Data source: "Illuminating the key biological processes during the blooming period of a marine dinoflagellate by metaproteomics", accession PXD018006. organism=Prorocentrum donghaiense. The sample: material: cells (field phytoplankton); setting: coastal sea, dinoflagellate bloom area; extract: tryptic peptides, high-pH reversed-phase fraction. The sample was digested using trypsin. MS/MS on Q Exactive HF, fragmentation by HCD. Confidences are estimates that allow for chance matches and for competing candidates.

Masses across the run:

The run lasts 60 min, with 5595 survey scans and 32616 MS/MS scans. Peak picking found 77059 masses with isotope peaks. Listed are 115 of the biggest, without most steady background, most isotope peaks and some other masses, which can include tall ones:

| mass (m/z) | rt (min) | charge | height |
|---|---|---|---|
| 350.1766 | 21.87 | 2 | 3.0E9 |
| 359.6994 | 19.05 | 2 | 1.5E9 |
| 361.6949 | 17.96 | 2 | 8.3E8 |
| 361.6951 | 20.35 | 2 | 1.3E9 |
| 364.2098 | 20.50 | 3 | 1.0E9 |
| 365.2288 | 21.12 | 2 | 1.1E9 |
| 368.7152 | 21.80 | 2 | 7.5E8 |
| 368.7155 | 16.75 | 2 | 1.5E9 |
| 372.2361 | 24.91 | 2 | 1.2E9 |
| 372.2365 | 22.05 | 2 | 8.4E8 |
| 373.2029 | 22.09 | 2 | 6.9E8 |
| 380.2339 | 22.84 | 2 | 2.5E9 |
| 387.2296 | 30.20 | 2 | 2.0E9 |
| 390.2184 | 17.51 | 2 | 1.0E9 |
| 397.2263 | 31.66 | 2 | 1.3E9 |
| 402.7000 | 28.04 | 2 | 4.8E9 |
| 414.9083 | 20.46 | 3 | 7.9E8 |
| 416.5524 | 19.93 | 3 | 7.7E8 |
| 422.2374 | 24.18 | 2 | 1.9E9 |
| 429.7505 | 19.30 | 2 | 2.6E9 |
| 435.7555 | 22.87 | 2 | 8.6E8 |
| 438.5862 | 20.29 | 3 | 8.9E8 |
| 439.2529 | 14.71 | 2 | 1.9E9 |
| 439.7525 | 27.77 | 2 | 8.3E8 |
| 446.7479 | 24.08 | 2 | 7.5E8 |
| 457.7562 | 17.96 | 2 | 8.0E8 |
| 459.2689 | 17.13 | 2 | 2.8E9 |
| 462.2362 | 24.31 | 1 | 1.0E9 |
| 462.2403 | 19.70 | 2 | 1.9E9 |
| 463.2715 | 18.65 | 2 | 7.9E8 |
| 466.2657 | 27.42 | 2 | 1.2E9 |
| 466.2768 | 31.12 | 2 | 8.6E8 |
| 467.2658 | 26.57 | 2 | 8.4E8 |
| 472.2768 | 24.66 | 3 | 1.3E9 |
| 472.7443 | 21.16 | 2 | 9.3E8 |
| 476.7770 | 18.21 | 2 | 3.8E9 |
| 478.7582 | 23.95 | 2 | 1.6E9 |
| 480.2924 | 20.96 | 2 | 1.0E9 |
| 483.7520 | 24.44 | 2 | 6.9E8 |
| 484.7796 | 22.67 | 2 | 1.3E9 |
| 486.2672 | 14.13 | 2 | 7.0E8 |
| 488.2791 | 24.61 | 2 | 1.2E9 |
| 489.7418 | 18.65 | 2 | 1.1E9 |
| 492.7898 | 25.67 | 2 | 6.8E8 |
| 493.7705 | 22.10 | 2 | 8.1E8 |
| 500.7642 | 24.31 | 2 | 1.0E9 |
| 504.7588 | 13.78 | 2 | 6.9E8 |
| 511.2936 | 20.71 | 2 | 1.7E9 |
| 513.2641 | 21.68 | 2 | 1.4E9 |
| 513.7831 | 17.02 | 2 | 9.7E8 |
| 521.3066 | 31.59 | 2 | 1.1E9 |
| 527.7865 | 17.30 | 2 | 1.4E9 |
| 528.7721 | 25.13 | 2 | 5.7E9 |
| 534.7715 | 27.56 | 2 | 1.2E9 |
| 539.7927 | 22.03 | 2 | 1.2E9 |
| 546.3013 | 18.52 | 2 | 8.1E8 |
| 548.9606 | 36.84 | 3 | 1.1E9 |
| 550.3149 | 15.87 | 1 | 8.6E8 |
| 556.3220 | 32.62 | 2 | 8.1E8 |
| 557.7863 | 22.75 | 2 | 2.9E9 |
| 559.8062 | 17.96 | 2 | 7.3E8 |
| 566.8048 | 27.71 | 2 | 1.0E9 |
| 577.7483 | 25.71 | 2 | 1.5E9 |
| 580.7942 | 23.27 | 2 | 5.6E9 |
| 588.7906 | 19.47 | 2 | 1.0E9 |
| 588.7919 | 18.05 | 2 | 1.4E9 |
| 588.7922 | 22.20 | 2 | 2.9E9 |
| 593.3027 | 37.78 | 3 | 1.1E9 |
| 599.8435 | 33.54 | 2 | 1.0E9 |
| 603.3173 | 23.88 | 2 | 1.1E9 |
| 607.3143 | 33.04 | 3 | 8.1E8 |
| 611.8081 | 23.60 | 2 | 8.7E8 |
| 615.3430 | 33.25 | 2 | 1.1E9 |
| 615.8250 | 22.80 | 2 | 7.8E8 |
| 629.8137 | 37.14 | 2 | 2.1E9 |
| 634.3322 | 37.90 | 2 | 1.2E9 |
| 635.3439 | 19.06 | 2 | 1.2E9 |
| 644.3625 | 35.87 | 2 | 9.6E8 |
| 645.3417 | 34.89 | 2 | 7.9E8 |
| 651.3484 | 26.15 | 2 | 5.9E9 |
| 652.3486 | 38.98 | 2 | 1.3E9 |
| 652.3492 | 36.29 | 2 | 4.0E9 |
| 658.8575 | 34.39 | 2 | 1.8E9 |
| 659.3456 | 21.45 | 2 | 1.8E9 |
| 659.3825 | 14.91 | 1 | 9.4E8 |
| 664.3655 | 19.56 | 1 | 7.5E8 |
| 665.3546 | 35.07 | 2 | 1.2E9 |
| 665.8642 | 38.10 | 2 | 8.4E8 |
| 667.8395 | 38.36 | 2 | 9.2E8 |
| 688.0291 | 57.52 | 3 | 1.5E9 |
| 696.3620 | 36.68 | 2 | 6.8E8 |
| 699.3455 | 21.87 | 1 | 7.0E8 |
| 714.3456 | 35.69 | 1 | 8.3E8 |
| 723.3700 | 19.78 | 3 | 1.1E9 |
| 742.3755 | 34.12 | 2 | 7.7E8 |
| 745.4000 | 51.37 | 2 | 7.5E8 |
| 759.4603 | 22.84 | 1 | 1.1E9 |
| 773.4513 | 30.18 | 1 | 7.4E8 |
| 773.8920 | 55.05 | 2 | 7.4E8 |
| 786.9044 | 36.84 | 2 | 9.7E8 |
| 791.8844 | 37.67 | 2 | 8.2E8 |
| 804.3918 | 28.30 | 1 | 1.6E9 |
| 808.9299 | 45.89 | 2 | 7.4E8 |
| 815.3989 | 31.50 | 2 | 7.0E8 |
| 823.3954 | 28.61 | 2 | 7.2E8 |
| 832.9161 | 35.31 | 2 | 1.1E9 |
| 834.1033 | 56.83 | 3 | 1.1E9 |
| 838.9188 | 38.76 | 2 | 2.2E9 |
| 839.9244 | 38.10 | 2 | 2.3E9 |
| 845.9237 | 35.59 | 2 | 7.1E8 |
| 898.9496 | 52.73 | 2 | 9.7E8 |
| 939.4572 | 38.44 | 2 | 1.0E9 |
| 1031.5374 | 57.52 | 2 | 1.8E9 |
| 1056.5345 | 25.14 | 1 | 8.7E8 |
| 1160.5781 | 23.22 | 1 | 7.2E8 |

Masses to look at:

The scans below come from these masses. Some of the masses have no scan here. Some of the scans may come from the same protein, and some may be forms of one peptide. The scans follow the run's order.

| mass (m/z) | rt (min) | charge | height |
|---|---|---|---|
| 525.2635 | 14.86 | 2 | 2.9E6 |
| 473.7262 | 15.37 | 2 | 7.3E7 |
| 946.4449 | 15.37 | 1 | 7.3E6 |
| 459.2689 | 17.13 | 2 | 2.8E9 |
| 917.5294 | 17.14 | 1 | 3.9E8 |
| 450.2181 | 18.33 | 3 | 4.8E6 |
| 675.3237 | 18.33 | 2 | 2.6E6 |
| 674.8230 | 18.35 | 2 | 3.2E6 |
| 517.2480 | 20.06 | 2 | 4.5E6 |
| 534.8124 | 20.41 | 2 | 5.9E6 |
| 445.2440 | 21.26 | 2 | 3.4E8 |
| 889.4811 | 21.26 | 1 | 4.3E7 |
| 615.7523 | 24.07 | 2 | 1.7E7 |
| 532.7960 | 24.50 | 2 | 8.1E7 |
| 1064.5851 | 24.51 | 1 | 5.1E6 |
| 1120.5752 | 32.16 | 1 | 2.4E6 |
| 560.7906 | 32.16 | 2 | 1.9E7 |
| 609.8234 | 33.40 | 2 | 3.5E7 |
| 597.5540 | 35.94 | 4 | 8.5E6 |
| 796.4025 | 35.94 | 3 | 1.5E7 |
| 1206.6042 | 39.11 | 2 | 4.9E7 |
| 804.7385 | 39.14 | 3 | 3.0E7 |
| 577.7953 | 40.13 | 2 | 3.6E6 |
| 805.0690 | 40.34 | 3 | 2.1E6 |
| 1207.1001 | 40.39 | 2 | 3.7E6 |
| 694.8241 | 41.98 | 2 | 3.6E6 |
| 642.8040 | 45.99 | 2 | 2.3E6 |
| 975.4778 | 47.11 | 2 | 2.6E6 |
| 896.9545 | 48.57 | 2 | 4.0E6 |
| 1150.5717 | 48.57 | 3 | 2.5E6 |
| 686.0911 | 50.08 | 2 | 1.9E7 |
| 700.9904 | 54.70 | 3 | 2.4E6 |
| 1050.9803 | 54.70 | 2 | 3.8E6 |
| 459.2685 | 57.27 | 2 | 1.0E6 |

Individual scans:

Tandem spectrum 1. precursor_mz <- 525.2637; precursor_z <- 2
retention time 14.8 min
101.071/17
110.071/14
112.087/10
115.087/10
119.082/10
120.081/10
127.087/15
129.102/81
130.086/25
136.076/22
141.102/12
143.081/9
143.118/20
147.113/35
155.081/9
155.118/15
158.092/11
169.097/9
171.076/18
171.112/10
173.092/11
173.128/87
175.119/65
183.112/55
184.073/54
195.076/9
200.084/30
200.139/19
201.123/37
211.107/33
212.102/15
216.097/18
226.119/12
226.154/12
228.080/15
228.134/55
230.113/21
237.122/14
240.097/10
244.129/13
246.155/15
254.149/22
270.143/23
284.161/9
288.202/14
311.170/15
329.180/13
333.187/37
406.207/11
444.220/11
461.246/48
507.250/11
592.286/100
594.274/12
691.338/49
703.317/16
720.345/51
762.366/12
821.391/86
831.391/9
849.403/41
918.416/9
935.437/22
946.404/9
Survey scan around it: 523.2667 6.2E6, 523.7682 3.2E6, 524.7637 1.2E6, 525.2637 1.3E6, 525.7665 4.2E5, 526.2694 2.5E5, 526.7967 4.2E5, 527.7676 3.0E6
Peptide call: LNTQMQSAR picked at isotope +1
Match confidence: 0.99
Protein: Uncharacterized protein (PCOR1329_LOCUS74519, A0ABN9XD92, Prorocentrum cordatum)
Marked peaks:
- 592.286: y5
- 821.391: y7
- 175.119: y1
- 228.134: b2
- 720.345: y6
- 461.246: y4
- 333.187: y3
- 211.107: b2-NH3
- 935.437: y8
- 200.139: a2
- 101.071: imm Q
- 703.317: y6-NH3
- 246.155: y2
- 311.170: b3-H2O
- 329.180: b3
- 158.092: y1-NH3
- 444.220: y4-NH3
- 112.087: imm R-NH3
- 918.416: y8-NH3

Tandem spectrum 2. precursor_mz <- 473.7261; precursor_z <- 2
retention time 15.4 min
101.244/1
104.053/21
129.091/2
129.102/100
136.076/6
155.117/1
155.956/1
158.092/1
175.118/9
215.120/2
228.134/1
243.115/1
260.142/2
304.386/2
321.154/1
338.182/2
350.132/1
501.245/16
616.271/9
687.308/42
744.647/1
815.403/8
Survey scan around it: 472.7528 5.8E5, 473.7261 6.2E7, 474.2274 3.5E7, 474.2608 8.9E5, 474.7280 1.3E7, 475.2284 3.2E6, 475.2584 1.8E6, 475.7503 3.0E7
Peptide call: MKADYYR
Match confidence: 0.99
Protein: 14-3-3 domain-containing protein (PCOR1329_LOCUS65287, A0ABN9WB24, Prorocentrum cordatum)
Marked peaks:
- 687.308: y5
- 104.053: imm M
- 501.245: y3
- 616.271: y4
- 175.118: y1
- 815.403: y6
- 136.076: imm Y
- 260.142: b2
- 338.182: y2
- 321.154: y2-NH3
- 158.092: y1-NH3
- 243.115: b2-NH3
- 350.132: int(ADY)

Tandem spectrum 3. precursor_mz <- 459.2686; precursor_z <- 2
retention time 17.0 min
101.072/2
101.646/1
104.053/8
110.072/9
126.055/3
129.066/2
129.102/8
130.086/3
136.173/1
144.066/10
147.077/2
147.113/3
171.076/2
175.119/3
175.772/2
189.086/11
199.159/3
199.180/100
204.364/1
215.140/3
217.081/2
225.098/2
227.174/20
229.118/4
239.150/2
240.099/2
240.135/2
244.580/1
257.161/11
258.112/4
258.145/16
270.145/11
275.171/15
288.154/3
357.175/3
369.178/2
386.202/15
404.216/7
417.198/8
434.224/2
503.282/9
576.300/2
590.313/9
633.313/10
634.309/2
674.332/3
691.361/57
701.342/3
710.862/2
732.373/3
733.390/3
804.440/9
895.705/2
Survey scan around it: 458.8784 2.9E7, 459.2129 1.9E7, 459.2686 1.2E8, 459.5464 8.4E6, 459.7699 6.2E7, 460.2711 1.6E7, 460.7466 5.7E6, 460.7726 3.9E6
Peptide call: IITSVEQK
Match confidence: 0.99
Protein: 14-3-3 domain-containing protein (PCOR1329_LOCUS65287, A0ABN9WB24, Prorocentrum cordatum)
Marked peaks:
- 199.180: a2
- 691.361: y6
- 227.174: b2
- 258.145: y2-NH3
- 275.171: y2
- 386.202: y3-H2O
- 189.086: int(TS)
- 270.145: int(TSV-H2O)
- 257.161: y2-H2O
- 590.313: y5
- 804.440: y7
- 503.282: y4
- 129.102: y1-H2O
- 417.198: int(TSVE)
- 404.216: y3
- 229.118: int(VE)
- 147.113: y1
- 130.086: y1-NH3
- 215.140: int(IT)
- 674.332: y6-NH3
- 288.154: int(TSV)
- 357.175: int(VEQ)
- 101.072: imm Q
- 171.076: int(TS-H2O)

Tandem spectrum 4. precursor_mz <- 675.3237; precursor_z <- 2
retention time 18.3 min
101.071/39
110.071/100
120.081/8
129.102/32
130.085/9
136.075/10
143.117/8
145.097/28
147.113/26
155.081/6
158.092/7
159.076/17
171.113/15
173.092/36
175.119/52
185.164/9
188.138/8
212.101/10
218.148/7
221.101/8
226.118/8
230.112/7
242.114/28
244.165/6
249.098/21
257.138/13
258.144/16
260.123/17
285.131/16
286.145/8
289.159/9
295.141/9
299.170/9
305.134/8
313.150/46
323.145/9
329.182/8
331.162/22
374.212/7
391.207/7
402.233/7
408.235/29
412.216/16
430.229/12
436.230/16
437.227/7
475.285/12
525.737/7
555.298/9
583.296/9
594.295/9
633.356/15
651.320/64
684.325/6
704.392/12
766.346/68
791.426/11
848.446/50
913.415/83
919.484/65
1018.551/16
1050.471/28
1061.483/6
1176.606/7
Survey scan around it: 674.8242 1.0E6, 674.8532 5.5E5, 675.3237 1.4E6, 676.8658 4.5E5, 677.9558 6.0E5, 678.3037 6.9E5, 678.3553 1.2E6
Peptide call: IGQHFDGGYAQR picked at isotope +1
Match confidence: 0.99
Protein: Enoyl reductase (ER) domain-containing protein (PCOR1329_LOCUS56890, A0ABN9VD42, Prorocentrum cordatum)
Marked peaks:
- 110.071: imm H
- 913.415: y8
- 766.346: y7
- 651.320: y6
- 175.119: y1
- 101.071: imm Q
- 408.235: a4
- 1050.471: y9
- 436.230: b4
- 171.113: b2
- 136.075: imm Y
- 299.170: b3
- 323.145: int(GQH)
- 594.295: y5
- 583.296: b5
- 143.117: a2
- 286.145: y2-NH3
- 120.081: imm F
- 374.212: y3
- 525.737: y9 2+
- 158.092: y1-NH3

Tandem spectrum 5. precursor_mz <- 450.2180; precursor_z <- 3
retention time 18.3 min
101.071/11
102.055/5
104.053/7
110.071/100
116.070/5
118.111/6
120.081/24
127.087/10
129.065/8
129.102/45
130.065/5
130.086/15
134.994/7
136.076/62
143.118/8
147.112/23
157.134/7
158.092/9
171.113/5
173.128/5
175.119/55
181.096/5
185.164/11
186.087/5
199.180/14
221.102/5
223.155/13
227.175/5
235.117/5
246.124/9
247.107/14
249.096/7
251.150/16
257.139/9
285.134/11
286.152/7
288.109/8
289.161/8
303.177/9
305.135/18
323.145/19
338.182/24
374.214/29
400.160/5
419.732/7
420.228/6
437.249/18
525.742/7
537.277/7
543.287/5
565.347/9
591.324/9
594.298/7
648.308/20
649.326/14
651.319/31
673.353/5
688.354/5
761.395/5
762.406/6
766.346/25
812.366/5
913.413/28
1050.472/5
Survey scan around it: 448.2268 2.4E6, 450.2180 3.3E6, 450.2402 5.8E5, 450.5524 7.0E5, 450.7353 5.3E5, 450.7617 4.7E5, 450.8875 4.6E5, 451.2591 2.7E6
Peptide call: IGQHFDGGYAQR
Match confidence: 0.99
Protein: Enoyl reductase (ER) domain-containing protein (PCOR1329_LOCUS56890, A0ABN9VD42, Prorocentrum cordatum)
Marked peaks:
- 110.071: imm H
- 136.076: imm Y
- 175.119: y1
- 651.319: y6
- 374.214: y3
- 913.413: y8
- 766.346: y7
- 120.081: imm F
- 323.145: int(GQH)
- 101.071: imm Q
- 285.134: int(HF)
- 257.139: int(HF-CO)
- 303.177: y2
- 158.092: y1-NH3
- 143.118: a2
- 537.277: y4
- 525.742: y9 2+
- 286.152: y2-NH3
- 594.298: y5
- 1050.472: y9
- 171.113: b2
- 400.160: int(HFD)
- 812.366: b8
- 186.087: int(GQ)

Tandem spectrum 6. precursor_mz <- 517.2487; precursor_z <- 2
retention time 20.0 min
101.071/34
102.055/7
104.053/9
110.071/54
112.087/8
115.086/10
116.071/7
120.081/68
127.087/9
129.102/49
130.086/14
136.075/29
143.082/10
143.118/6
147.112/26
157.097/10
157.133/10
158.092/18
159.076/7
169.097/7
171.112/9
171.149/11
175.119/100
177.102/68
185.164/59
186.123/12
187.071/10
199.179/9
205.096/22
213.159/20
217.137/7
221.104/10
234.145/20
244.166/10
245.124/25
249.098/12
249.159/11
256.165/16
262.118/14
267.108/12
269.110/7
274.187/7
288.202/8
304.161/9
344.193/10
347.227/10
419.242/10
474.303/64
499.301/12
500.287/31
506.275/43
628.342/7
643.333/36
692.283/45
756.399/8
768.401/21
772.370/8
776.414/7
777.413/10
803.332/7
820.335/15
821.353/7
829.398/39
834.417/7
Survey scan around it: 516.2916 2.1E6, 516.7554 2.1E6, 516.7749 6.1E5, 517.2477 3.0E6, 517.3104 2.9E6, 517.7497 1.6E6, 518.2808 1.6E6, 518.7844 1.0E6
Peptide call: GFGEHSMIR
Match confidence: 0.99
Protein: CS domain-containing protein (PCOR1329_LOCUS85717, A0ABN9YJK8, Prorocentrum cordatum)
Marked peaks:
- 175.119: y1
- 177.102: a2
- 120.081: imm F
- 110.071: imm H
- 506.275: y4
- 829.398: y7
- 643.333: y5
- 245.124: y4-NH3 2+
- 205.096: b2
- 158.092: y1-NH3
- 262.118: b3
- 249.098: int(EH-H2O)
- 267.108: int(EH)
- 419.242: y3
- 187.071: int(GE)
- 104.053: imm M
- 288.202: y2
- 772.370: y6
- 112.087: imm R-NH3
- 102.055: imm E
- 159.076: int(GE-CO)

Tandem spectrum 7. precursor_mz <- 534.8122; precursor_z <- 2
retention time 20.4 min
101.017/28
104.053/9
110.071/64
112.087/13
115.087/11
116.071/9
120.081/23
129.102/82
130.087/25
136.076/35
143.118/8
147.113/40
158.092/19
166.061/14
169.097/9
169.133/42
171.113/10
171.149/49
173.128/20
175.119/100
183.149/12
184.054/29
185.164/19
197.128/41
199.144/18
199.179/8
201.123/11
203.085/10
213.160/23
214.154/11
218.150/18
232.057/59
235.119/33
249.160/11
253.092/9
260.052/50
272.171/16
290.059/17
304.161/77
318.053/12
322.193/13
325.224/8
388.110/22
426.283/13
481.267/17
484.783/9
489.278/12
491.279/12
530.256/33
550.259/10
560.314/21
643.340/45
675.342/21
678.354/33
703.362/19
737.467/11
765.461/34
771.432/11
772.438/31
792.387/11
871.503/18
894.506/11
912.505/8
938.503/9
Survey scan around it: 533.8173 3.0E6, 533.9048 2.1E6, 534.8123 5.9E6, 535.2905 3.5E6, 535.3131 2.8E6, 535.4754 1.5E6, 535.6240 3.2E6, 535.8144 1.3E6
Peptide call: VIGRLEPER
Match confidence: 0.35
Also possible: VIGRLPEER - 0.10
Protein: Enoyl reductase (ER) domain-containing protein (PCOR1329_LOCUS56890, A0ABN9VD42, Prorocentrum cordatum), if the peptide is right
Marked peaks for the leading candidate:
- 175.119: y1
- 304.161: y2
- 643.340: y5
- 765.461: b7
- 530.256: y4
- 213.160: b2
- 158.092: y1-NH3
- 185.164: a2
- 426.283: b4
- 112.087: imm R-NH3
- 737.467: a7
- 894.506: b8

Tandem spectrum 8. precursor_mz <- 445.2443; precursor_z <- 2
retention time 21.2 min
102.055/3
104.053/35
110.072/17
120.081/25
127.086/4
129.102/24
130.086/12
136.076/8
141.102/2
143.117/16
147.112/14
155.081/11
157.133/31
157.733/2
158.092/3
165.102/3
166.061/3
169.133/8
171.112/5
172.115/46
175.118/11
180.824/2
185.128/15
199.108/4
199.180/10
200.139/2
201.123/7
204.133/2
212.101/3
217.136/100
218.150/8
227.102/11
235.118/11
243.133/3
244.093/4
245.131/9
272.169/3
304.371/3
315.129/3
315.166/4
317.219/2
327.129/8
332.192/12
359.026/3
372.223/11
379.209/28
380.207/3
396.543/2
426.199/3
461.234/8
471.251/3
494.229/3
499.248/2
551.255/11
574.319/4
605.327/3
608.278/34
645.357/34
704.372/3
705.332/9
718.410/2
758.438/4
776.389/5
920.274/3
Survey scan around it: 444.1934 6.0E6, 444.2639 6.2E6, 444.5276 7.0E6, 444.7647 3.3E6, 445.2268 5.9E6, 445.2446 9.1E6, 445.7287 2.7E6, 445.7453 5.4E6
Peptide call: MIAIENAK
Match confidence: 0.99
Protein: 14-3-3 domain-containing protein (PCOR1329_LOCUS65287, A0ABN9WB24, Prorocentrum cordatum)
Marked peaks:
- 217.136: a2
- 104.053: imm M
- 645.357: y6
- 129.102: y1-H2O
- 147.112: y1
- 130.086: y1-NH3
- 332.192: y3
- 245.131: b2
- 461.234: y4
- 218.150: y2
- 201.123: y2-NH3
- 574.319: y5
- 758.438: y7
- 315.166: y3-NH3
- 315.129: int(ENA)
- 102.055: imm E
- 200.139: y2-H2O

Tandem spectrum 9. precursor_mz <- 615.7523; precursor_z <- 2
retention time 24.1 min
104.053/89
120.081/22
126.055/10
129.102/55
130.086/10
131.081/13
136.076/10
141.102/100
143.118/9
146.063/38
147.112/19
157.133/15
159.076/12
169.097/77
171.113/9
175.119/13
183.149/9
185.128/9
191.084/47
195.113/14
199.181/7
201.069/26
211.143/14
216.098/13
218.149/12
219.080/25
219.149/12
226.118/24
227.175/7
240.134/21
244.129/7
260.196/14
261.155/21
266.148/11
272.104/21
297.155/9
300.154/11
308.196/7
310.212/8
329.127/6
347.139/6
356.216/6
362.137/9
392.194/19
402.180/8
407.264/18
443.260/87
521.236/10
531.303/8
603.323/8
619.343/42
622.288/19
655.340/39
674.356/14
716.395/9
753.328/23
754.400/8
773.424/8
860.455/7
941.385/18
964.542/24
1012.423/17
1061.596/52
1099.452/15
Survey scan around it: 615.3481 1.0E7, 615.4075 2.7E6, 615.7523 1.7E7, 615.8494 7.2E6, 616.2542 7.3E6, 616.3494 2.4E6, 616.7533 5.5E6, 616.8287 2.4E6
Peptide call: MSAGMMTEMNK
Match confidence: 0.99
Protein: Uncharacterized protein (PCOR1329_LOCUS73929, A0ABN9XB87, Prorocentrum cordatum)
Marked peaks:
- 104.053: imm M
- 129.102: y1-H2O
- 191.084: a2
- 201.069: b2-H2O
- 219.080: b2
- 753.328: y6
- 272.104: b3-H2O
- 261.155: y2
- 147.112: y1
- 392.194: y3
- 622.288: y5
- 941.385: y8
- 1012.423: y9
- 1099.452: y10
- 216.098: int(SAG)
- 130.086: y1-NH3
- 521.236: y4
- 362.137: int(MTE)
- 244.129: y2-NH3
- 347.139: b4
- 329.127: b4-H2O

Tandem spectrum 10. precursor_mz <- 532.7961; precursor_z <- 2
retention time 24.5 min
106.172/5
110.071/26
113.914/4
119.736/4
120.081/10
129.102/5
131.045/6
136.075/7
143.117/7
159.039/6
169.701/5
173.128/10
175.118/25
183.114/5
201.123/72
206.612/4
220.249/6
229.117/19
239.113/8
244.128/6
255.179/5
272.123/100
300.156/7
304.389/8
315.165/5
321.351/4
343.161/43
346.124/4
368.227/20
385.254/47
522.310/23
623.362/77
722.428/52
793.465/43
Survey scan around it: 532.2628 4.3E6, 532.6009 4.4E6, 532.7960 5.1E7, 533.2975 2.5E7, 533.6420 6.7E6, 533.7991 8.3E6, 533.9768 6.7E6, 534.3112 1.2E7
Peptide call: [Carbamyl]-DLAVTHPIR
Match confidence: 0.85
Protein: 14-3-3 domain-containing protein (PCOR1329_LOCUS65287, A0ABN9WB24, Prorocentrum cordatum)
Marked peaks:
- 272.123: b2
- 623.362: y5
- 201.123: int(VT)
- 722.428: y6
- 385.254: y3
- 793.465: y7
- 343.161: b3
- 110.071: imm H
- 175.118: y1
- 522.310: y4
- 368.227: y3-NH3
- 173.128: int(VT-CO)
- 239.113: int(TH)
- 131.045: a1
- 159.039: b1
- 244.128: a2
- 315.165: a3
- 183.114: int(VT-H2O)

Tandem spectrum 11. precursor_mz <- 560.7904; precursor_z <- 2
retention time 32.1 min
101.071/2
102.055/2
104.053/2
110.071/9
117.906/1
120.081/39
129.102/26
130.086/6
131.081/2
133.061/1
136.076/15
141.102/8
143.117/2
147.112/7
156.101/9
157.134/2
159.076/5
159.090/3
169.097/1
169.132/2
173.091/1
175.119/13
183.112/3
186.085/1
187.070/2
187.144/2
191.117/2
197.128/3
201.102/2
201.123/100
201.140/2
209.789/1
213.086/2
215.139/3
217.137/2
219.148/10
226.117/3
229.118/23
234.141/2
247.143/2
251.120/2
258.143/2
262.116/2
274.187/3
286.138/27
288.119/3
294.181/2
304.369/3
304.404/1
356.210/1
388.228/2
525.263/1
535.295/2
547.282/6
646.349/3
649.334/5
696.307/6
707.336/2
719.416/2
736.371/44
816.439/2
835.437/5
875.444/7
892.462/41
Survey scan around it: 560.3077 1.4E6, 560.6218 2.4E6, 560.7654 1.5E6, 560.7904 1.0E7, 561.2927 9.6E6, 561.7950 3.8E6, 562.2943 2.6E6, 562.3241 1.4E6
Peptide call: DIGVSNFNVR
Match confidence: 0.99
Protein: NADP-dependent oxidoreductase domain-containing protein (PCOR1329_LOCUS60127, A0ABN9VT87, Prorocentrum cordatum)
Marked peaks:
- 201.123: a2
- 736.371: y6
- 892.462: y8
- 120.081: imm F
- 286.138: b3
- 229.118: b2
- 175.119: y1
- 875.444: y8-NH3
- 835.437: y7
- 649.334: y5
- 274.187: y2
- 535.295: y4
- 258.143: a3
- 262.116: int(NF)
- 388.228: y3

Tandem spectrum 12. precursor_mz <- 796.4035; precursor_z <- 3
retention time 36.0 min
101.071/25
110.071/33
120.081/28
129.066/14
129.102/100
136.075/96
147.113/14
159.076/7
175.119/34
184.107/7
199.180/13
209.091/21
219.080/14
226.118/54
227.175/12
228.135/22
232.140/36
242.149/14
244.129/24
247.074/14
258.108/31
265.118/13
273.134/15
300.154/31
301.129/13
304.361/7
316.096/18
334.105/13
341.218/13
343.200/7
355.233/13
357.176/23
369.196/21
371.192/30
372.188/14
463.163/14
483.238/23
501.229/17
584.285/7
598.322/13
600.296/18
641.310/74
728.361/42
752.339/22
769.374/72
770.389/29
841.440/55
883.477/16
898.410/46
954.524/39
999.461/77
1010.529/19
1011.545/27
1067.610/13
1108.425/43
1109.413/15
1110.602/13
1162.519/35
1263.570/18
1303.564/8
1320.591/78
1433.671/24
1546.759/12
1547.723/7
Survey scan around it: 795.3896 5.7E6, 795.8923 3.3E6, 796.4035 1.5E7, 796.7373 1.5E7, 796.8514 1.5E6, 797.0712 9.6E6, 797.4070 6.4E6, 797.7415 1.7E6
Peptide call: DKGAEVQILLGTYTEQGTNHGR
Match confidence: 0.98
Protein: Uncharacterized protein (PCOR1329_LOCUS74519, A0ABN9XD92, Prorocentrum cordatum)
Marked peaks:
- 136.075: imm Y
- 1320.591: y12
- 999.461: y9
- 641.310: y6
- 769.374: y7
- 841.440: b8
- 226.118: b2-H2O
- 898.410: y8
- 728.361: b7
- 954.524: b9
- 232.140: y2
- 1162.519: y10
- 175.119: y1
- 110.071: imm H
- 300.154: int(AEV)
- 258.108: int(EQ)
- 101.071: imm Q
- 1433.671: y13
- 244.129: b2
- 483.238: y4
- 357.176: int(EVQ)
- 228.135: int(VQ)
- 752.339: y7-NH3
- 369.196: y3
- 1263.570: y11
- 600.296: b6
- 501.229: b5
- 129.066: int(GA)
- 372.188: b4
- 242.149: int(QI)
- 1067.610: b10
- 265.118: int(TY)
- 341.218: int(VQI)
- 199.180: int(IL-CO)
- 355.233: int(QIL)
- 227.175: int(IL)
- 1546.759: y14
- 1303.564: y12-NH3
- 584.285: y5
- 159.076: int(GT)

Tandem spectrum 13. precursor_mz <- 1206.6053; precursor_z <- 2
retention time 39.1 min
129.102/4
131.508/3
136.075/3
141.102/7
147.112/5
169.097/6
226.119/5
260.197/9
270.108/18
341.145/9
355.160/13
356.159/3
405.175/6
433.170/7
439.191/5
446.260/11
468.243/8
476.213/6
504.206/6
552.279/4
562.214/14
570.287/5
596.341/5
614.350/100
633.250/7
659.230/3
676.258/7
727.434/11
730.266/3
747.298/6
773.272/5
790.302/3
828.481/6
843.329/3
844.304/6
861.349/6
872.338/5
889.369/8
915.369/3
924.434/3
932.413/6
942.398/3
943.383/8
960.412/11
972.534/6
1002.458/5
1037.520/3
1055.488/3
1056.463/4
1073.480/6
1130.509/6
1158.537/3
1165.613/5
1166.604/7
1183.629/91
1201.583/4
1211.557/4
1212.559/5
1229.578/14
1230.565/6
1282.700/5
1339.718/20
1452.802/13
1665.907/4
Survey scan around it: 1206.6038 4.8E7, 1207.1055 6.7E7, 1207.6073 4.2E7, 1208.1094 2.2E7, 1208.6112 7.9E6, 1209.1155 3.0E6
Peptide call: APGDYENGGVLGVPNGSTLPAGELK
Match confidence: 0.99
Protein: Uncharacterized protein (PCOR1329_LOCUS82113, A0ABN9Y8J4, Prorocentrum cordatum)
Marked peaks:
- 614.350: y6
- 1183.629: y12
- 1339.718: y14
- 270.108: int(PGD)
- 1229.578: b13
- 562.214: int(PGDYE)
- 355.160: int(PAGE)
- 1452.802: y15
- 960.412: b10
- 446.260: y4
- 727.434: y7
- 260.197: y2
- 341.145: b4
- 468.243: int(PAGEL)
- 943.383: b10-NH3
- 141.102: a2
- 1166.604: y12-NH3
- 633.250: b6
- 433.170: int(PGDY)
- 676.258: int(PGDYEN)
- 476.213: a5
- 972.534: y10
- 747.298: b7
- 828.481: y8
- 1073.480: b11
- 169.097: b2
- 932.413: a10
- 504.206: b5
- 1130.509: b12
- 844.304: b9-NH3
- 596.341: y6-H2O
- 1282.700: y13
- 147.112: y1
- 1212.559: b13-NH3
- 1165.613: y12-H2O
- 226.119: b3
- 570.287: int(PNGSTL)
- 129.102: y1-H2O
- 1211.557: b13-H2O
- 1201.583: a13
- 1056.463: b11-NH3
- 1665.907: y18
- 942.398: b10-H2O
- 136.075: imm Y
- 843.329: b9-H2O
- 730.266: b7-NH3

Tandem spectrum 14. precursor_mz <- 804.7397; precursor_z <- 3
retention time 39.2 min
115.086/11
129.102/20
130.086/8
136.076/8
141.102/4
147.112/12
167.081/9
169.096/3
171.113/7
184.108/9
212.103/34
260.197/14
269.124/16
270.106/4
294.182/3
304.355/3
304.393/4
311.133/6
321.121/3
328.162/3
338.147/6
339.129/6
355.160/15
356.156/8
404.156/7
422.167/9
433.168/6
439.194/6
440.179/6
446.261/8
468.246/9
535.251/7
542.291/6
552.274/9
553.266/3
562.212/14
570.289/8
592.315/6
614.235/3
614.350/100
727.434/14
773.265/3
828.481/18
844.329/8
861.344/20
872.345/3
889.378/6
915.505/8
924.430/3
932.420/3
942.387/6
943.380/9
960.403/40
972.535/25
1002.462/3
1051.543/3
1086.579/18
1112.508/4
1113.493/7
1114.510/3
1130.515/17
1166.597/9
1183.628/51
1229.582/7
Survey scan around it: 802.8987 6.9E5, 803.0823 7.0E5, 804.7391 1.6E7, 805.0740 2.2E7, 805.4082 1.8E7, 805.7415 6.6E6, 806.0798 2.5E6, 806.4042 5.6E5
The same neutral mass as scan 13, at another charge and at about the same time. The peaks in common include scan 13's y1, y2, y4, y6, y7, y8, y10 and y12.
Peptide call: APGDYENGGVLGVPNGSTLPAGELK
Match confidence: 0.99
Protein: Uncharacterized protein (PCOR1329_LOCUS82113, A0ABN9Y8J4, Prorocentrum cordatum)
Marked peaks:
- 614.350: y6
- 1183.628: y12
- 960.403: b10
- 212.103: int(PN)
- 972.535: y10
- 861.344: b9
- 129.102: y1-H2O
- 828.481: y8
- 1086.579: y11
- 1130.515: b12
- 269.124: int(PNG)
- 355.160: int(PAGE)
- 562.212: int(PGDYE)
- 260.197: y2
- 727.434: y7
- 147.112: y1
- 184.108: int(PN-CO)
- 1166.597: y12-NH3
- 943.380: b10-NH3
- 468.246: int(PAGEL)
- 356.156: int(PNGS)
- 570.289: int(PNGSTL)
- 136.076: imm Y
- 446.261: y4
- 130.086: y1-NH3
- 915.505: y9
- 1113.493: b12-NH3
- 171.113: int(LG)
- 1229.582: b13
- 592.315: y12 2+
- 942.387: b10-H2O
- 433.168: int(PGDY)
- 141.102: a2
- 1112.508: b12-H2O
- 270.106: int(PGD)
- 169.096: b2
- 328.162: int(NGGV)

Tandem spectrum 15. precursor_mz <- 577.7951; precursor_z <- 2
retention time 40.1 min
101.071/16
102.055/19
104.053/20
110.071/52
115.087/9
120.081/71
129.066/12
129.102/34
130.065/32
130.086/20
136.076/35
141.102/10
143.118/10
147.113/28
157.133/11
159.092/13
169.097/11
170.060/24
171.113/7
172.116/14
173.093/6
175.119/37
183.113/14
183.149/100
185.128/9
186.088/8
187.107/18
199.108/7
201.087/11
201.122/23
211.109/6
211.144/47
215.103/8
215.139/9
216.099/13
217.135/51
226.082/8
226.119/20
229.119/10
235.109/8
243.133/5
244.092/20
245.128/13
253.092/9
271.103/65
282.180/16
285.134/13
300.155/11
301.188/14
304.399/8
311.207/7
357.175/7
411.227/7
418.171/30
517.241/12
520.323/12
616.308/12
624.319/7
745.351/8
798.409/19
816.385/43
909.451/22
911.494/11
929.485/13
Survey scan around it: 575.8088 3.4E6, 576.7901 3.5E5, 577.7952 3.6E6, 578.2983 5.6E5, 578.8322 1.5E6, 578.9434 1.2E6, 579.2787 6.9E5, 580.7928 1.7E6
Peptide call: GAPLAEVVFHD
Match confidence: 0.99
Protein: Ribosomal protein L2 C-terminal domain-containing protein (PCOR1329_LOCUS60958, A0ABN9VT28, Prorocentrum cordatum)
Marked peaks:
- 120.081: imm F
- 271.103: y2
- 110.071: imm H
- 816.385: y7
- 418.171: y3
- 226.119: b3
- 102.055: imm E
- 282.180: int(APL)
- 101.071: a2
- 129.066: b2
- 616.308: y5
- 517.241: y4
- 300.155: int(AEV)
- 253.092: y2-H2O
- 745.351: y6

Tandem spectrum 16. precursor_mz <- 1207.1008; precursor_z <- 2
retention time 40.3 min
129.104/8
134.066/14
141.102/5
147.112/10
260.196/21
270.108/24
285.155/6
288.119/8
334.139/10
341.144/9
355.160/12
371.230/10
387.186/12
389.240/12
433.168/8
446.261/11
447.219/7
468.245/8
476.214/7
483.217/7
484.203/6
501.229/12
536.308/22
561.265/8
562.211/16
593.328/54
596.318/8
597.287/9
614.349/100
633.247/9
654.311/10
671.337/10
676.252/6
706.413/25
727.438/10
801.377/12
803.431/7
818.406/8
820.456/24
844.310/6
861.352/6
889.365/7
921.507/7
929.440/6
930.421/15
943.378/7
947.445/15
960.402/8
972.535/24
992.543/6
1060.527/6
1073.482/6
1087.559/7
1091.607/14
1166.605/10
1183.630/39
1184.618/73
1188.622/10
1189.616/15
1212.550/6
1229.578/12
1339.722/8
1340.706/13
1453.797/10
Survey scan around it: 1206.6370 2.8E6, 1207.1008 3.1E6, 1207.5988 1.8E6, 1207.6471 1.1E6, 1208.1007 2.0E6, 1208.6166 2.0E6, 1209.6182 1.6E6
Compared with scan 14, this peptide measures about 0.99 Da heavier. Recurring here: scan 14's b10, b13, y1, y2, y4, y6, y7 and y10. Shifted by that mass: scan 14's y11 to 1087.559, y12 to 1184.618.
Peptide call: APGDYENGGVLGVPN[Deamidated]GSTLPAGELK
Match confidence: 0.99
Protein: Uncharacterized protein (PCOR1329_LOCUS82113, A0ABN9Y8J4, Prorocentrum cordatum)
Marked peaks:
- 614.349: y6
- 1184.618: y12
- 270.108: int(PGD)
- 972.535: y10
- 260.196: y2
- 562.211: int(PGDYE)
- 1340.706: y14
- 1229.578: b13
- 389.240: y3
- 355.160: int(PAGE)
- 446.261: y4
- 1166.605: y12-H2O
- 371.230: y3-H2O
- 147.112: y1
- 1453.797: y15
- 727.438: y7
- 341.144: b4
- 633.247: b6
- 468.245: int(PAGEL)
- 960.402: b10
- 433.168: int(PGDY)
- 943.378: b10-NH3
- 1087.559: y11
- 844.310: b9-NH3
- 676.252: int(PGDYEN)
- 1073.482: b11
- 1212.550: b13-NH3
- 141.102: a2

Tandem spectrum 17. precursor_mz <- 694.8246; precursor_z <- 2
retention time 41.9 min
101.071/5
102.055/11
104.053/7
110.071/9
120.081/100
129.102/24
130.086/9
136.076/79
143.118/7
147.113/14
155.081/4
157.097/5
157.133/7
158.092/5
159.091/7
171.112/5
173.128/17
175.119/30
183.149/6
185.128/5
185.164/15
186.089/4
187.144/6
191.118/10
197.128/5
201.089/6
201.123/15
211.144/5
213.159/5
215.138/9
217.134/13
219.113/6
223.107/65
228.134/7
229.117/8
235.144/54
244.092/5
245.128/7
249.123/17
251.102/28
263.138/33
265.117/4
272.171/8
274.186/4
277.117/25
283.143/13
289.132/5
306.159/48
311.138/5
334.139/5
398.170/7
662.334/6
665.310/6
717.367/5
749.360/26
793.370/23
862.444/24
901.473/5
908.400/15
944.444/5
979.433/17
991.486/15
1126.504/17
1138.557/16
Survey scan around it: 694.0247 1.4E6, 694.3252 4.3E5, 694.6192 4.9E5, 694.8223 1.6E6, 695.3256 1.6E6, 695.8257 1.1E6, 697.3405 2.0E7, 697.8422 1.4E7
Peptide call: VYFADGAMLDMR
Match confidence: 0.90
Protein: Protein S-acyltransferase (PCOR1329_LOCUS32116, A0ABN9SSH9, Prorocentrum cordatum)
Marked peaks:
- 120.081: imm F
- 136.076: imm Y
- 235.144: a2
- 306.159: y2
- 263.138: b2
- 175.119: y1
- 793.370: y7
- 1126.504: y10
- 979.433: y9
- 201.123: int(LD-CO)
- 908.400: y8
- 283.143: int(YF-CO)
- 191.118: int(FA-CO)
- 229.117: int(LD)
- 104.053: imm M
- 245.128: b2-H2O
- 665.310: y5
- 219.113: int(FA)
- 158.092: y1-NH3
- 311.138: int(YF)
- 244.092: int(ADG)
- 334.139: int(FAD)
- 289.132: y2-NH3

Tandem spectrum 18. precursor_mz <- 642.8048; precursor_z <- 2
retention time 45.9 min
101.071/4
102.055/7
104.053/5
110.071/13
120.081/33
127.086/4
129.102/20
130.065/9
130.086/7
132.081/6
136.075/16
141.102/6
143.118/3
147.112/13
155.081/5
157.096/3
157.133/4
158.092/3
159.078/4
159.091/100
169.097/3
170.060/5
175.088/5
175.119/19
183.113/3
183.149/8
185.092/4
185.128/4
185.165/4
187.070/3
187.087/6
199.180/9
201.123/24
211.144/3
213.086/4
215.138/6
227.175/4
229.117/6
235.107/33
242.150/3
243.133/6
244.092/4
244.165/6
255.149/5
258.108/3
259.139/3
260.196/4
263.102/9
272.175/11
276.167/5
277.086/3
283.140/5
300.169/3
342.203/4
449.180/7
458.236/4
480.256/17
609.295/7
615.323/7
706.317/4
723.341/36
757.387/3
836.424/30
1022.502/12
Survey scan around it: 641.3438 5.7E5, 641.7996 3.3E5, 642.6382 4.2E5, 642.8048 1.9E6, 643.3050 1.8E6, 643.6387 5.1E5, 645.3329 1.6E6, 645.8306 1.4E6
Peptide call: DFWLNEGFTR
Match confidence: 0.99
Protein: Peptidase M1 leukotriene A4 hydrolase/aminopeptidase C-terminal domain-containing protein (PCOR1329_LOCUS67969, A0ABN9WJI1, Prorocentrum cordatum)
Marked peaks:
- 159.091: imm W
- 723.341: y6
- 120.081: imm F
- 235.107: a2
- 836.424: y7
- 175.119: y1
- 480.256: y4
- 1022.502: y8
- 272.175: int(WL-CO)
- 263.102: b2
- 102.055: imm E
- 449.180: b3
- 609.295: y5
- 276.167: y2
- 706.317: y6-NH3
- 244.092: int(NE)
- 159.078: int(EG-CO)
- 187.070: int(EG)
- 158.092: y1-NH3
- 300.169: int(WL)
- 259.139: y2-NH3

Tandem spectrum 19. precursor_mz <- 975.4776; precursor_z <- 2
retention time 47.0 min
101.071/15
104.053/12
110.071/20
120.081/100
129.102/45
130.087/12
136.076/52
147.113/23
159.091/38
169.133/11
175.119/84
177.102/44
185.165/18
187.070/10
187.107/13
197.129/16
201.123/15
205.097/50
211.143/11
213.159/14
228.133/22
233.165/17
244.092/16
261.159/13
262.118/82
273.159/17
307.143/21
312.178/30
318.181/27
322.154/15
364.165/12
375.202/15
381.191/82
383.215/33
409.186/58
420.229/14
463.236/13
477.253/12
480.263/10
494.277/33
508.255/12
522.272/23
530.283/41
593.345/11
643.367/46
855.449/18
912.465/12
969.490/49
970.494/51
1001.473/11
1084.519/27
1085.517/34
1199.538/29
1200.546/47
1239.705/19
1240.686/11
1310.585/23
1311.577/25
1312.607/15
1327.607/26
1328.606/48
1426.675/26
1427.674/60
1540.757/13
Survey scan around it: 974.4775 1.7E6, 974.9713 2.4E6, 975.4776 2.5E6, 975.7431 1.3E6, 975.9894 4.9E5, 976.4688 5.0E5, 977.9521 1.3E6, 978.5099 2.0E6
Peptide call: no peptide assigned

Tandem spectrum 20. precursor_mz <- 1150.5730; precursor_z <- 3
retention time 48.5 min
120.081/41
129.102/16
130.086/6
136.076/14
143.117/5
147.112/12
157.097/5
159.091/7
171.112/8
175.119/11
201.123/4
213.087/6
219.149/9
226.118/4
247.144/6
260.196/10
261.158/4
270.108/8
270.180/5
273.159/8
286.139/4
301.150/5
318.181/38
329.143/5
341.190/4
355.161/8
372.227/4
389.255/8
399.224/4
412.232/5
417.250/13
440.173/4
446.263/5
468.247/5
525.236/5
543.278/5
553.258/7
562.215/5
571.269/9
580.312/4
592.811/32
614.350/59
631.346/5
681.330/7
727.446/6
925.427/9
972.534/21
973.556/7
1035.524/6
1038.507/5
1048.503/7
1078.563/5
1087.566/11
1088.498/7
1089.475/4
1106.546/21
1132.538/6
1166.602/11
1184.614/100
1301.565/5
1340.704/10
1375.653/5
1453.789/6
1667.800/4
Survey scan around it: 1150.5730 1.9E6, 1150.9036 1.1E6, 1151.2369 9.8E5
Peptide call: GLFVYDPSRAPGDYENGGVLGVPN[Deamidated]GSTLPAGELK picked at isotope +2
Match confidence: 0.90
Protein: Uncharacterized protein (PCOR1329_LOCUS82113, A0ABN9Y8J4, Prorocentrum cordatum)
Marked peaks:
- 1184.614: y12
- 614.350: y6
- 120.081: imm F
- 318.181: b3
- 592.811: y12 2+
- 972.534: y10
- 129.102: y1-H2O
- 136.076: imm Y
- 417.250: b4
- 147.112: y1
- 1087.566: y11
- 1166.602: y12-H2O
- 1340.704: y14
- 260.196: y2
- 571.269: int(PN[Deamidated]GSTL)
- 219.149: int(FV-CO)
- 270.108: int(PGD)
- 355.161: int(PAGE)
- 171.112: b2
- 389.255: a4
- 130.086: y1-NH3
- 247.144: int(FV)
- 1453.789: y15
- 213.087: int(DP)
- 1035.524: b9
- 143.117: a2
- 1375.653: b13
- 412.232: int(PSRA)
- 157.097: int(GV)
- 446.263: y4
- 525.236: int(FVYD)
- 562.215: int(PGDYE)
- 468.247: int(PAGEL)
- 270.180: int(GVL)
- 580.312: b5
- 226.118: int(APG)
- 261.158: int(LF)
- 341.190: int(PSR)
- 399.224: int(STLP)

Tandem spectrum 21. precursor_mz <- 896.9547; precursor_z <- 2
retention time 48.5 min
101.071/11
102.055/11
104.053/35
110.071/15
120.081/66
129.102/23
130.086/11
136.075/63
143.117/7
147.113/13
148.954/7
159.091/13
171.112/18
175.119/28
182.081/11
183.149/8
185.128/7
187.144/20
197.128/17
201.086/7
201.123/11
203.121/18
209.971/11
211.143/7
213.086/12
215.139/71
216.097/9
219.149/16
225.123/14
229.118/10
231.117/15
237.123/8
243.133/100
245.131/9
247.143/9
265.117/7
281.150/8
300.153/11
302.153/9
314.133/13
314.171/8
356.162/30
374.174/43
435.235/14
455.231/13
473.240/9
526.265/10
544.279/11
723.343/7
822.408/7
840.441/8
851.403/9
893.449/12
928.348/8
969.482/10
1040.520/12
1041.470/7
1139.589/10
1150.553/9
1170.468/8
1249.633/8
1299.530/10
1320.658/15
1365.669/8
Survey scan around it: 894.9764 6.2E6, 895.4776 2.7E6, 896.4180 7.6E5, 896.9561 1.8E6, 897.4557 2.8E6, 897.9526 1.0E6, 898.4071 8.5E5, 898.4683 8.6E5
Peptide call: ELMVAVEGLHTGQFVY
Match confidence: 0.99
Protein: Ribosomal protein L2 C-terminal domain-containing protein (PCOR1329_LOCUS60958, A0ABN9VT28, Prorocentrum cordatum)
Marked peaks:
- 243.133: b2
- 215.139: a2
- 120.081: imm F
- 136.075: imm Y
- 374.174: b3
- 104.053: imm M
- 356.162: b3-H2O
- 203.121: int(MV-CO)
- 171.112: int(VA)
- 219.149: int(FV-CO)
- 110.071: imm H
- 231.117: int(MV)
- 1320.658: y12
- 225.123: b2-H2O
- 455.231: b4-H2O
- 300.153: int(AVE)
- 201.123: int(VE-CO)
- 182.081: y1
- 544.279: b5
- 101.071: imm Q
- 102.055: a1
- 229.118: int(VE)
- 526.265: b5-H2O
- 245.131: int(LM)
- 302.153: int(MVA)
- 851.403: y7
- 247.143: int(FV)
- 1150.553: y10
- 473.240: b4
- 281.150: y2
- 1365.669: b13
- 143.117: int(VA-CO)

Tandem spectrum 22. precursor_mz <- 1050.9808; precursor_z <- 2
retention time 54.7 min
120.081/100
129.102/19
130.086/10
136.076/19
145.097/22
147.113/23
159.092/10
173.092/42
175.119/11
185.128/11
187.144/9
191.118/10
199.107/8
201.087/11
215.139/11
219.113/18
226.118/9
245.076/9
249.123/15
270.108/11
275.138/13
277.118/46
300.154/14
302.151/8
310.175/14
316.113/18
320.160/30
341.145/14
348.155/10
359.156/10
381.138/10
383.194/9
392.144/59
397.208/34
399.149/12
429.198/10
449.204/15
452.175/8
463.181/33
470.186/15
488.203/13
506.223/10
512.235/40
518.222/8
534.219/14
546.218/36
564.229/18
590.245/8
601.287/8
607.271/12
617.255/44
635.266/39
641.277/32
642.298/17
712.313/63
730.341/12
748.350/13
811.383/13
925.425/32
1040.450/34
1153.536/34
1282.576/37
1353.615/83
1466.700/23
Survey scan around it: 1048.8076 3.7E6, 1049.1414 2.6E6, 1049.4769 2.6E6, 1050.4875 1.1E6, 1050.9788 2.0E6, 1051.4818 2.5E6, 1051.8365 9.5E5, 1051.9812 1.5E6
Peptide call: TAFEDAIAELDNVAEDSYK
Match confidence: 0.99
Protein: 14-3-3 domain-containing protein (PCOR1329_LOCUS65287, A0ABN9WB24, Prorocentrum cordatum)
Marked peaks:
- 120.081: imm F
- 1353.615: y12
- 712.313: y6
- 392.144: int(FED)
- 277.118: int(FE)
- 617.255: b6-H2O
- 173.092: b2
- 512.235: y4
- 635.266: b6
- 1282.576: y11
- 546.218: b5-H2O
- 1040.450: y9
- 397.208: y3
- 1153.536: y10
- 463.181: int(AFED)
- 641.277: y5
- 925.425: y8
- 320.160: b3
- 1466.700: y13
- 147.113: y1
- 145.097: a2
- 136.076: imm Y
- 129.102: y1-H2O
- 219.113: int(AF)
- 564.229: b5
- 316.113: int(EDA)
- 249.123: int(FE-CO)
- 449.204: b4
- 310.175: y2
- 300.154: int(DAI)
- 811.383: y7
- 748.350: b7
- 607.271: a6
- 730.341: b7-H2O
- 201.087: int(AE)
- 185.128: int(AI)
- 348.155: int(AFE)
- 191.118: int(AF-CO)
- 130.086: y1-NH3
- 429.198: int(EDAI)
- 245.076: int(ED)
- 302.151: b3-H2O

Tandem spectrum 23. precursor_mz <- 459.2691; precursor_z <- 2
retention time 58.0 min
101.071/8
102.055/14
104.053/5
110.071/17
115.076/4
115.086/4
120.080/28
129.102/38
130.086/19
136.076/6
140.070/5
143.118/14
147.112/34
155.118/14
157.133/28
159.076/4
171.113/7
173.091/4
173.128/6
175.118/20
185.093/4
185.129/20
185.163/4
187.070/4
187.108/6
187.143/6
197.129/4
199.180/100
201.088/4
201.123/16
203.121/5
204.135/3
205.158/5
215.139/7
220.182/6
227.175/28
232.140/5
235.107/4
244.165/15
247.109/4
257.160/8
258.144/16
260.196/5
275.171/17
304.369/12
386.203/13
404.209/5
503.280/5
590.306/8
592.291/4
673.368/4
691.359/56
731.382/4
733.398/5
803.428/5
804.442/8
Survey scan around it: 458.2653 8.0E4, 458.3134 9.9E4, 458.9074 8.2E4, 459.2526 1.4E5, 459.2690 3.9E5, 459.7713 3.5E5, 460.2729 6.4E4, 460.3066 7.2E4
The same precursor as scan 3, but 41 min later. Recurring here: scan 3's b2, y1, y2, y3, y4, y5, y6 and y7.
Peptide call: IITSVEQK
Match confidence: 0.99
Protein: 14-3-3 domain-containing protein (PCOR1329_LOCUS65287, A0ABN9WB24, Prorocentrum cordatum)
Marked peaks:
- 199.180: a2
- 691.359: y6
- 129.102: y1-H2O
- 147.112: y1
- 227.175: b2
- 130.086: y1-NH3
- 275.171: y2
- 258.144: y2-NH3
- 102.055: imm E
- 386.203: y3-H2O
- 804.442: y7
- 101.071: imm Q
- 257.160: y2-H2O
- 590.306: y5
- 215.139: int(IT)
- 187.143: int(IT-CO)
- 187.108: int(SV)
- 404.209: y3
- 503.280: y4
- 197.129: int(IT-H2O)

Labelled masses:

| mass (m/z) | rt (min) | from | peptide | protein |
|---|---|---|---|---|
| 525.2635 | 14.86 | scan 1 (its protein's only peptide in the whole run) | LNTQMQSAR picked at isotope +1 | Uncharacterized protein (A0ABN9XD92) (rests on one peptide) |
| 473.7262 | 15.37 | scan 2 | MKADYYR | 14-3-3 domain-containing protein (A0ABN9WB24) |
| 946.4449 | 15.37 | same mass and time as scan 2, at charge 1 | MKADYYR | 14-3-3 domain-containing protein (A0ABN9WB24) |
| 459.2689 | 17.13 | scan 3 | IITSVEQK | 14-3-3 domain-containing protein (A0ABN9WB24) |
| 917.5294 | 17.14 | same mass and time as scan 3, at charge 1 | IITSVEQK | 14-3-3 domain-containing protein (A0ABN9WB24) |
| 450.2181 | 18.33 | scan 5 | IGQHFDGGYAQR | Enoyl reductase (ER) domain-containing protein (A0ABN9VD42) |
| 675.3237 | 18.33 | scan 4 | IGQHFDGGYAQR picked at isotope +1 | Enoyl reductase (ER) domain-containing protein (A0ABN9VD42) |
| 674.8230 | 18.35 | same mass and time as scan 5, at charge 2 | IGQHFDGGYAQR | Enoyl reductase (ER) domain-containing protein (A0ABN9VD42) |
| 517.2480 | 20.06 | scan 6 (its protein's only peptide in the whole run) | GFGEHSMIR | CS domain-containing protein (A0ABN9YJK8) (rests on one peptide) |
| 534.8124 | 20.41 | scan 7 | VIGRLEPER (only a guess) | Enoyl reductase (ER) domain-containing protein (A0ABN9VD42), if the peptide is right |
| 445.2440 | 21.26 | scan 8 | MIAIENAK | 14-3-3 domain-containing protein (A0ABN9WB24) |
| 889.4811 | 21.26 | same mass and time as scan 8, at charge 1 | MIAIENAK | 14-3-3 domain-containing protein (A0ABN9WB24) |
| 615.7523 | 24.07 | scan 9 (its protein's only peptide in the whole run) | MSAGMMTEMNK | Uncharacterized protein (A0ABN9XB87) (rests on one peptide) |
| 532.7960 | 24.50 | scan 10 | [Carbamyl]-DLAVTHPIR | 14-3-3 domain-containing protein (A0ABN9WB24) |
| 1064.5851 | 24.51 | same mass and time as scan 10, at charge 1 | [Carbamyl]-DLAVTHPIR | 14-3-3 domain-containing protein (A0ABN9WB24) |
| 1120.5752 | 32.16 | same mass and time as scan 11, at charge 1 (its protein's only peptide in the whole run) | DIGVSNFNVR | NADP-dependent oxidoreductase domain-containing protein (A0ABN9VT87) (rests on one peptide) |
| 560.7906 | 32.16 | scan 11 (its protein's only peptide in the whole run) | DIGVSNFNVR | NADP-dependent oxidoreductase domain-containing protein (A0ABN9VT87) (rests on one peptide) |
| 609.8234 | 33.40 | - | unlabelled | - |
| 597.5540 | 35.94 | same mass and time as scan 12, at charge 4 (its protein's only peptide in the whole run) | DKGAEVQILLGTYTEQGTNHGR | Uncharacterized protein (A0ABN9XD92) (rests on one peptide) |
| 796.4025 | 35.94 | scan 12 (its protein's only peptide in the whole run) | DKGAEVQILLGTYTEQGTNHGR | Uncharacterized protein (A0ABN9XD92) (rests on one peptide) |
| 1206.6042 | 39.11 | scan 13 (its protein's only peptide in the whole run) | APGDYENGGVLGVPNGSTLPAGELK | Uncharacterized protein (A0ABN9Y8J4) (rests on one peptide) |
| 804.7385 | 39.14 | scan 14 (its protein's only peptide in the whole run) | APGDYENGGVLGVPNGSTLPAGELK | Uncharacterized protein (A0ABN9Y8J4) (rests on one peptide) |
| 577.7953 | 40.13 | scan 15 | GAPLAEVVFHD | Ribosomal protein L2 C-terminal domain-containing protein (A0ABN9VT28) |
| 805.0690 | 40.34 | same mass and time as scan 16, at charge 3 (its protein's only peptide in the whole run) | APGDYENGGVLGVPN[Deamidated]GSTLPAGELK | Uncharacterized protein (A0ABN9Y8J4) (rests on one peptide) |
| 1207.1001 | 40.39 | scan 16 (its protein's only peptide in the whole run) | APGDYENGGVLGVPN[Deamidated]GSTLPAGELK | Uncharacterized protein (A0ABN9Y8J4) (rests on one peptide) |
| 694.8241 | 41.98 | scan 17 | VYFADGAMLDMR | Protein S-acyltransferase (A0ABN9SSH9) |
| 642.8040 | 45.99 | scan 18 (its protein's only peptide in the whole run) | DFWLNEGFTR | Peptidase M1 leukotriene A4 hydrolase/aminopeptidase C-terminal domain-containing protein (A0ABN9WJI1) (rests on one peptide) |
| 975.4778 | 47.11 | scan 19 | unlabelled | - |
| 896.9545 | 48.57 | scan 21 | ELMVAVEGLHTGQFVY | Ribosomal protein L2 C-terminal domain-containing protein (A0ABN9VT28) |
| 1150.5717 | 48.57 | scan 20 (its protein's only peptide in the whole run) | GLFVYDPSRAPGDYENGGVLGVPN[Deamidated]GSTLPAGELK picked at isotope +2 | Uncharacterized protein (A0ABN9Y8J4) (rests on one peptide) |
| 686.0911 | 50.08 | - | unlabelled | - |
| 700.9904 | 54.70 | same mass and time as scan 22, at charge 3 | TAFEDAIAELDNVAEDSYK | 14-3-3 domain-containing protein (A0ABN9WB24) |
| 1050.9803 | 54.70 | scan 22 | TAFEDAIAELDNVAEDSYK | 14-3-3 domain-containing protein (A0ABN9WB24) |
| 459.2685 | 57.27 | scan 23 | IITSVEQK | 14-3-3 domain-containing protein (A0ABN9WB24) |

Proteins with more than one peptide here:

- Scans 1 and 12: 2 peptides of Uncharacterized protein (PCOR1329_LOCUS74519, A0ABN9XD92, Prorocentrum cordatum). These scans cover residues 66-87 and 388-396 of its 461 residues.
- Scans 2, 3, 8, 10, 22 and 23: 5 peptides of 14-3-3 domain-containing protein (PCOR1329_LOCUS65287, A0ABN9WB24, Prorocentrum cordatum). These scans cover residues 52-59, 247-254, 309-315, 347-355 and 382-400 of its 1193 residues.
- Scans 13, 14, 16 and 20: 2 peptides of Uncharacterized protein (PCOR1329_LOCUS82113, A0ABN9Y8J4, Prorocentrum cordatum). These scans cover residues 923-956 of its 1000 residues.
- Scans 15 and 21: 2 peptides of Ribosomal protein L2 C-terminal domain-containing protein (PCOR1329_LOCUS60958, A0ABN9VT28, Prorocentrum cordatum). These scans cover residues 98-108 and 117-132 of its 298 residues.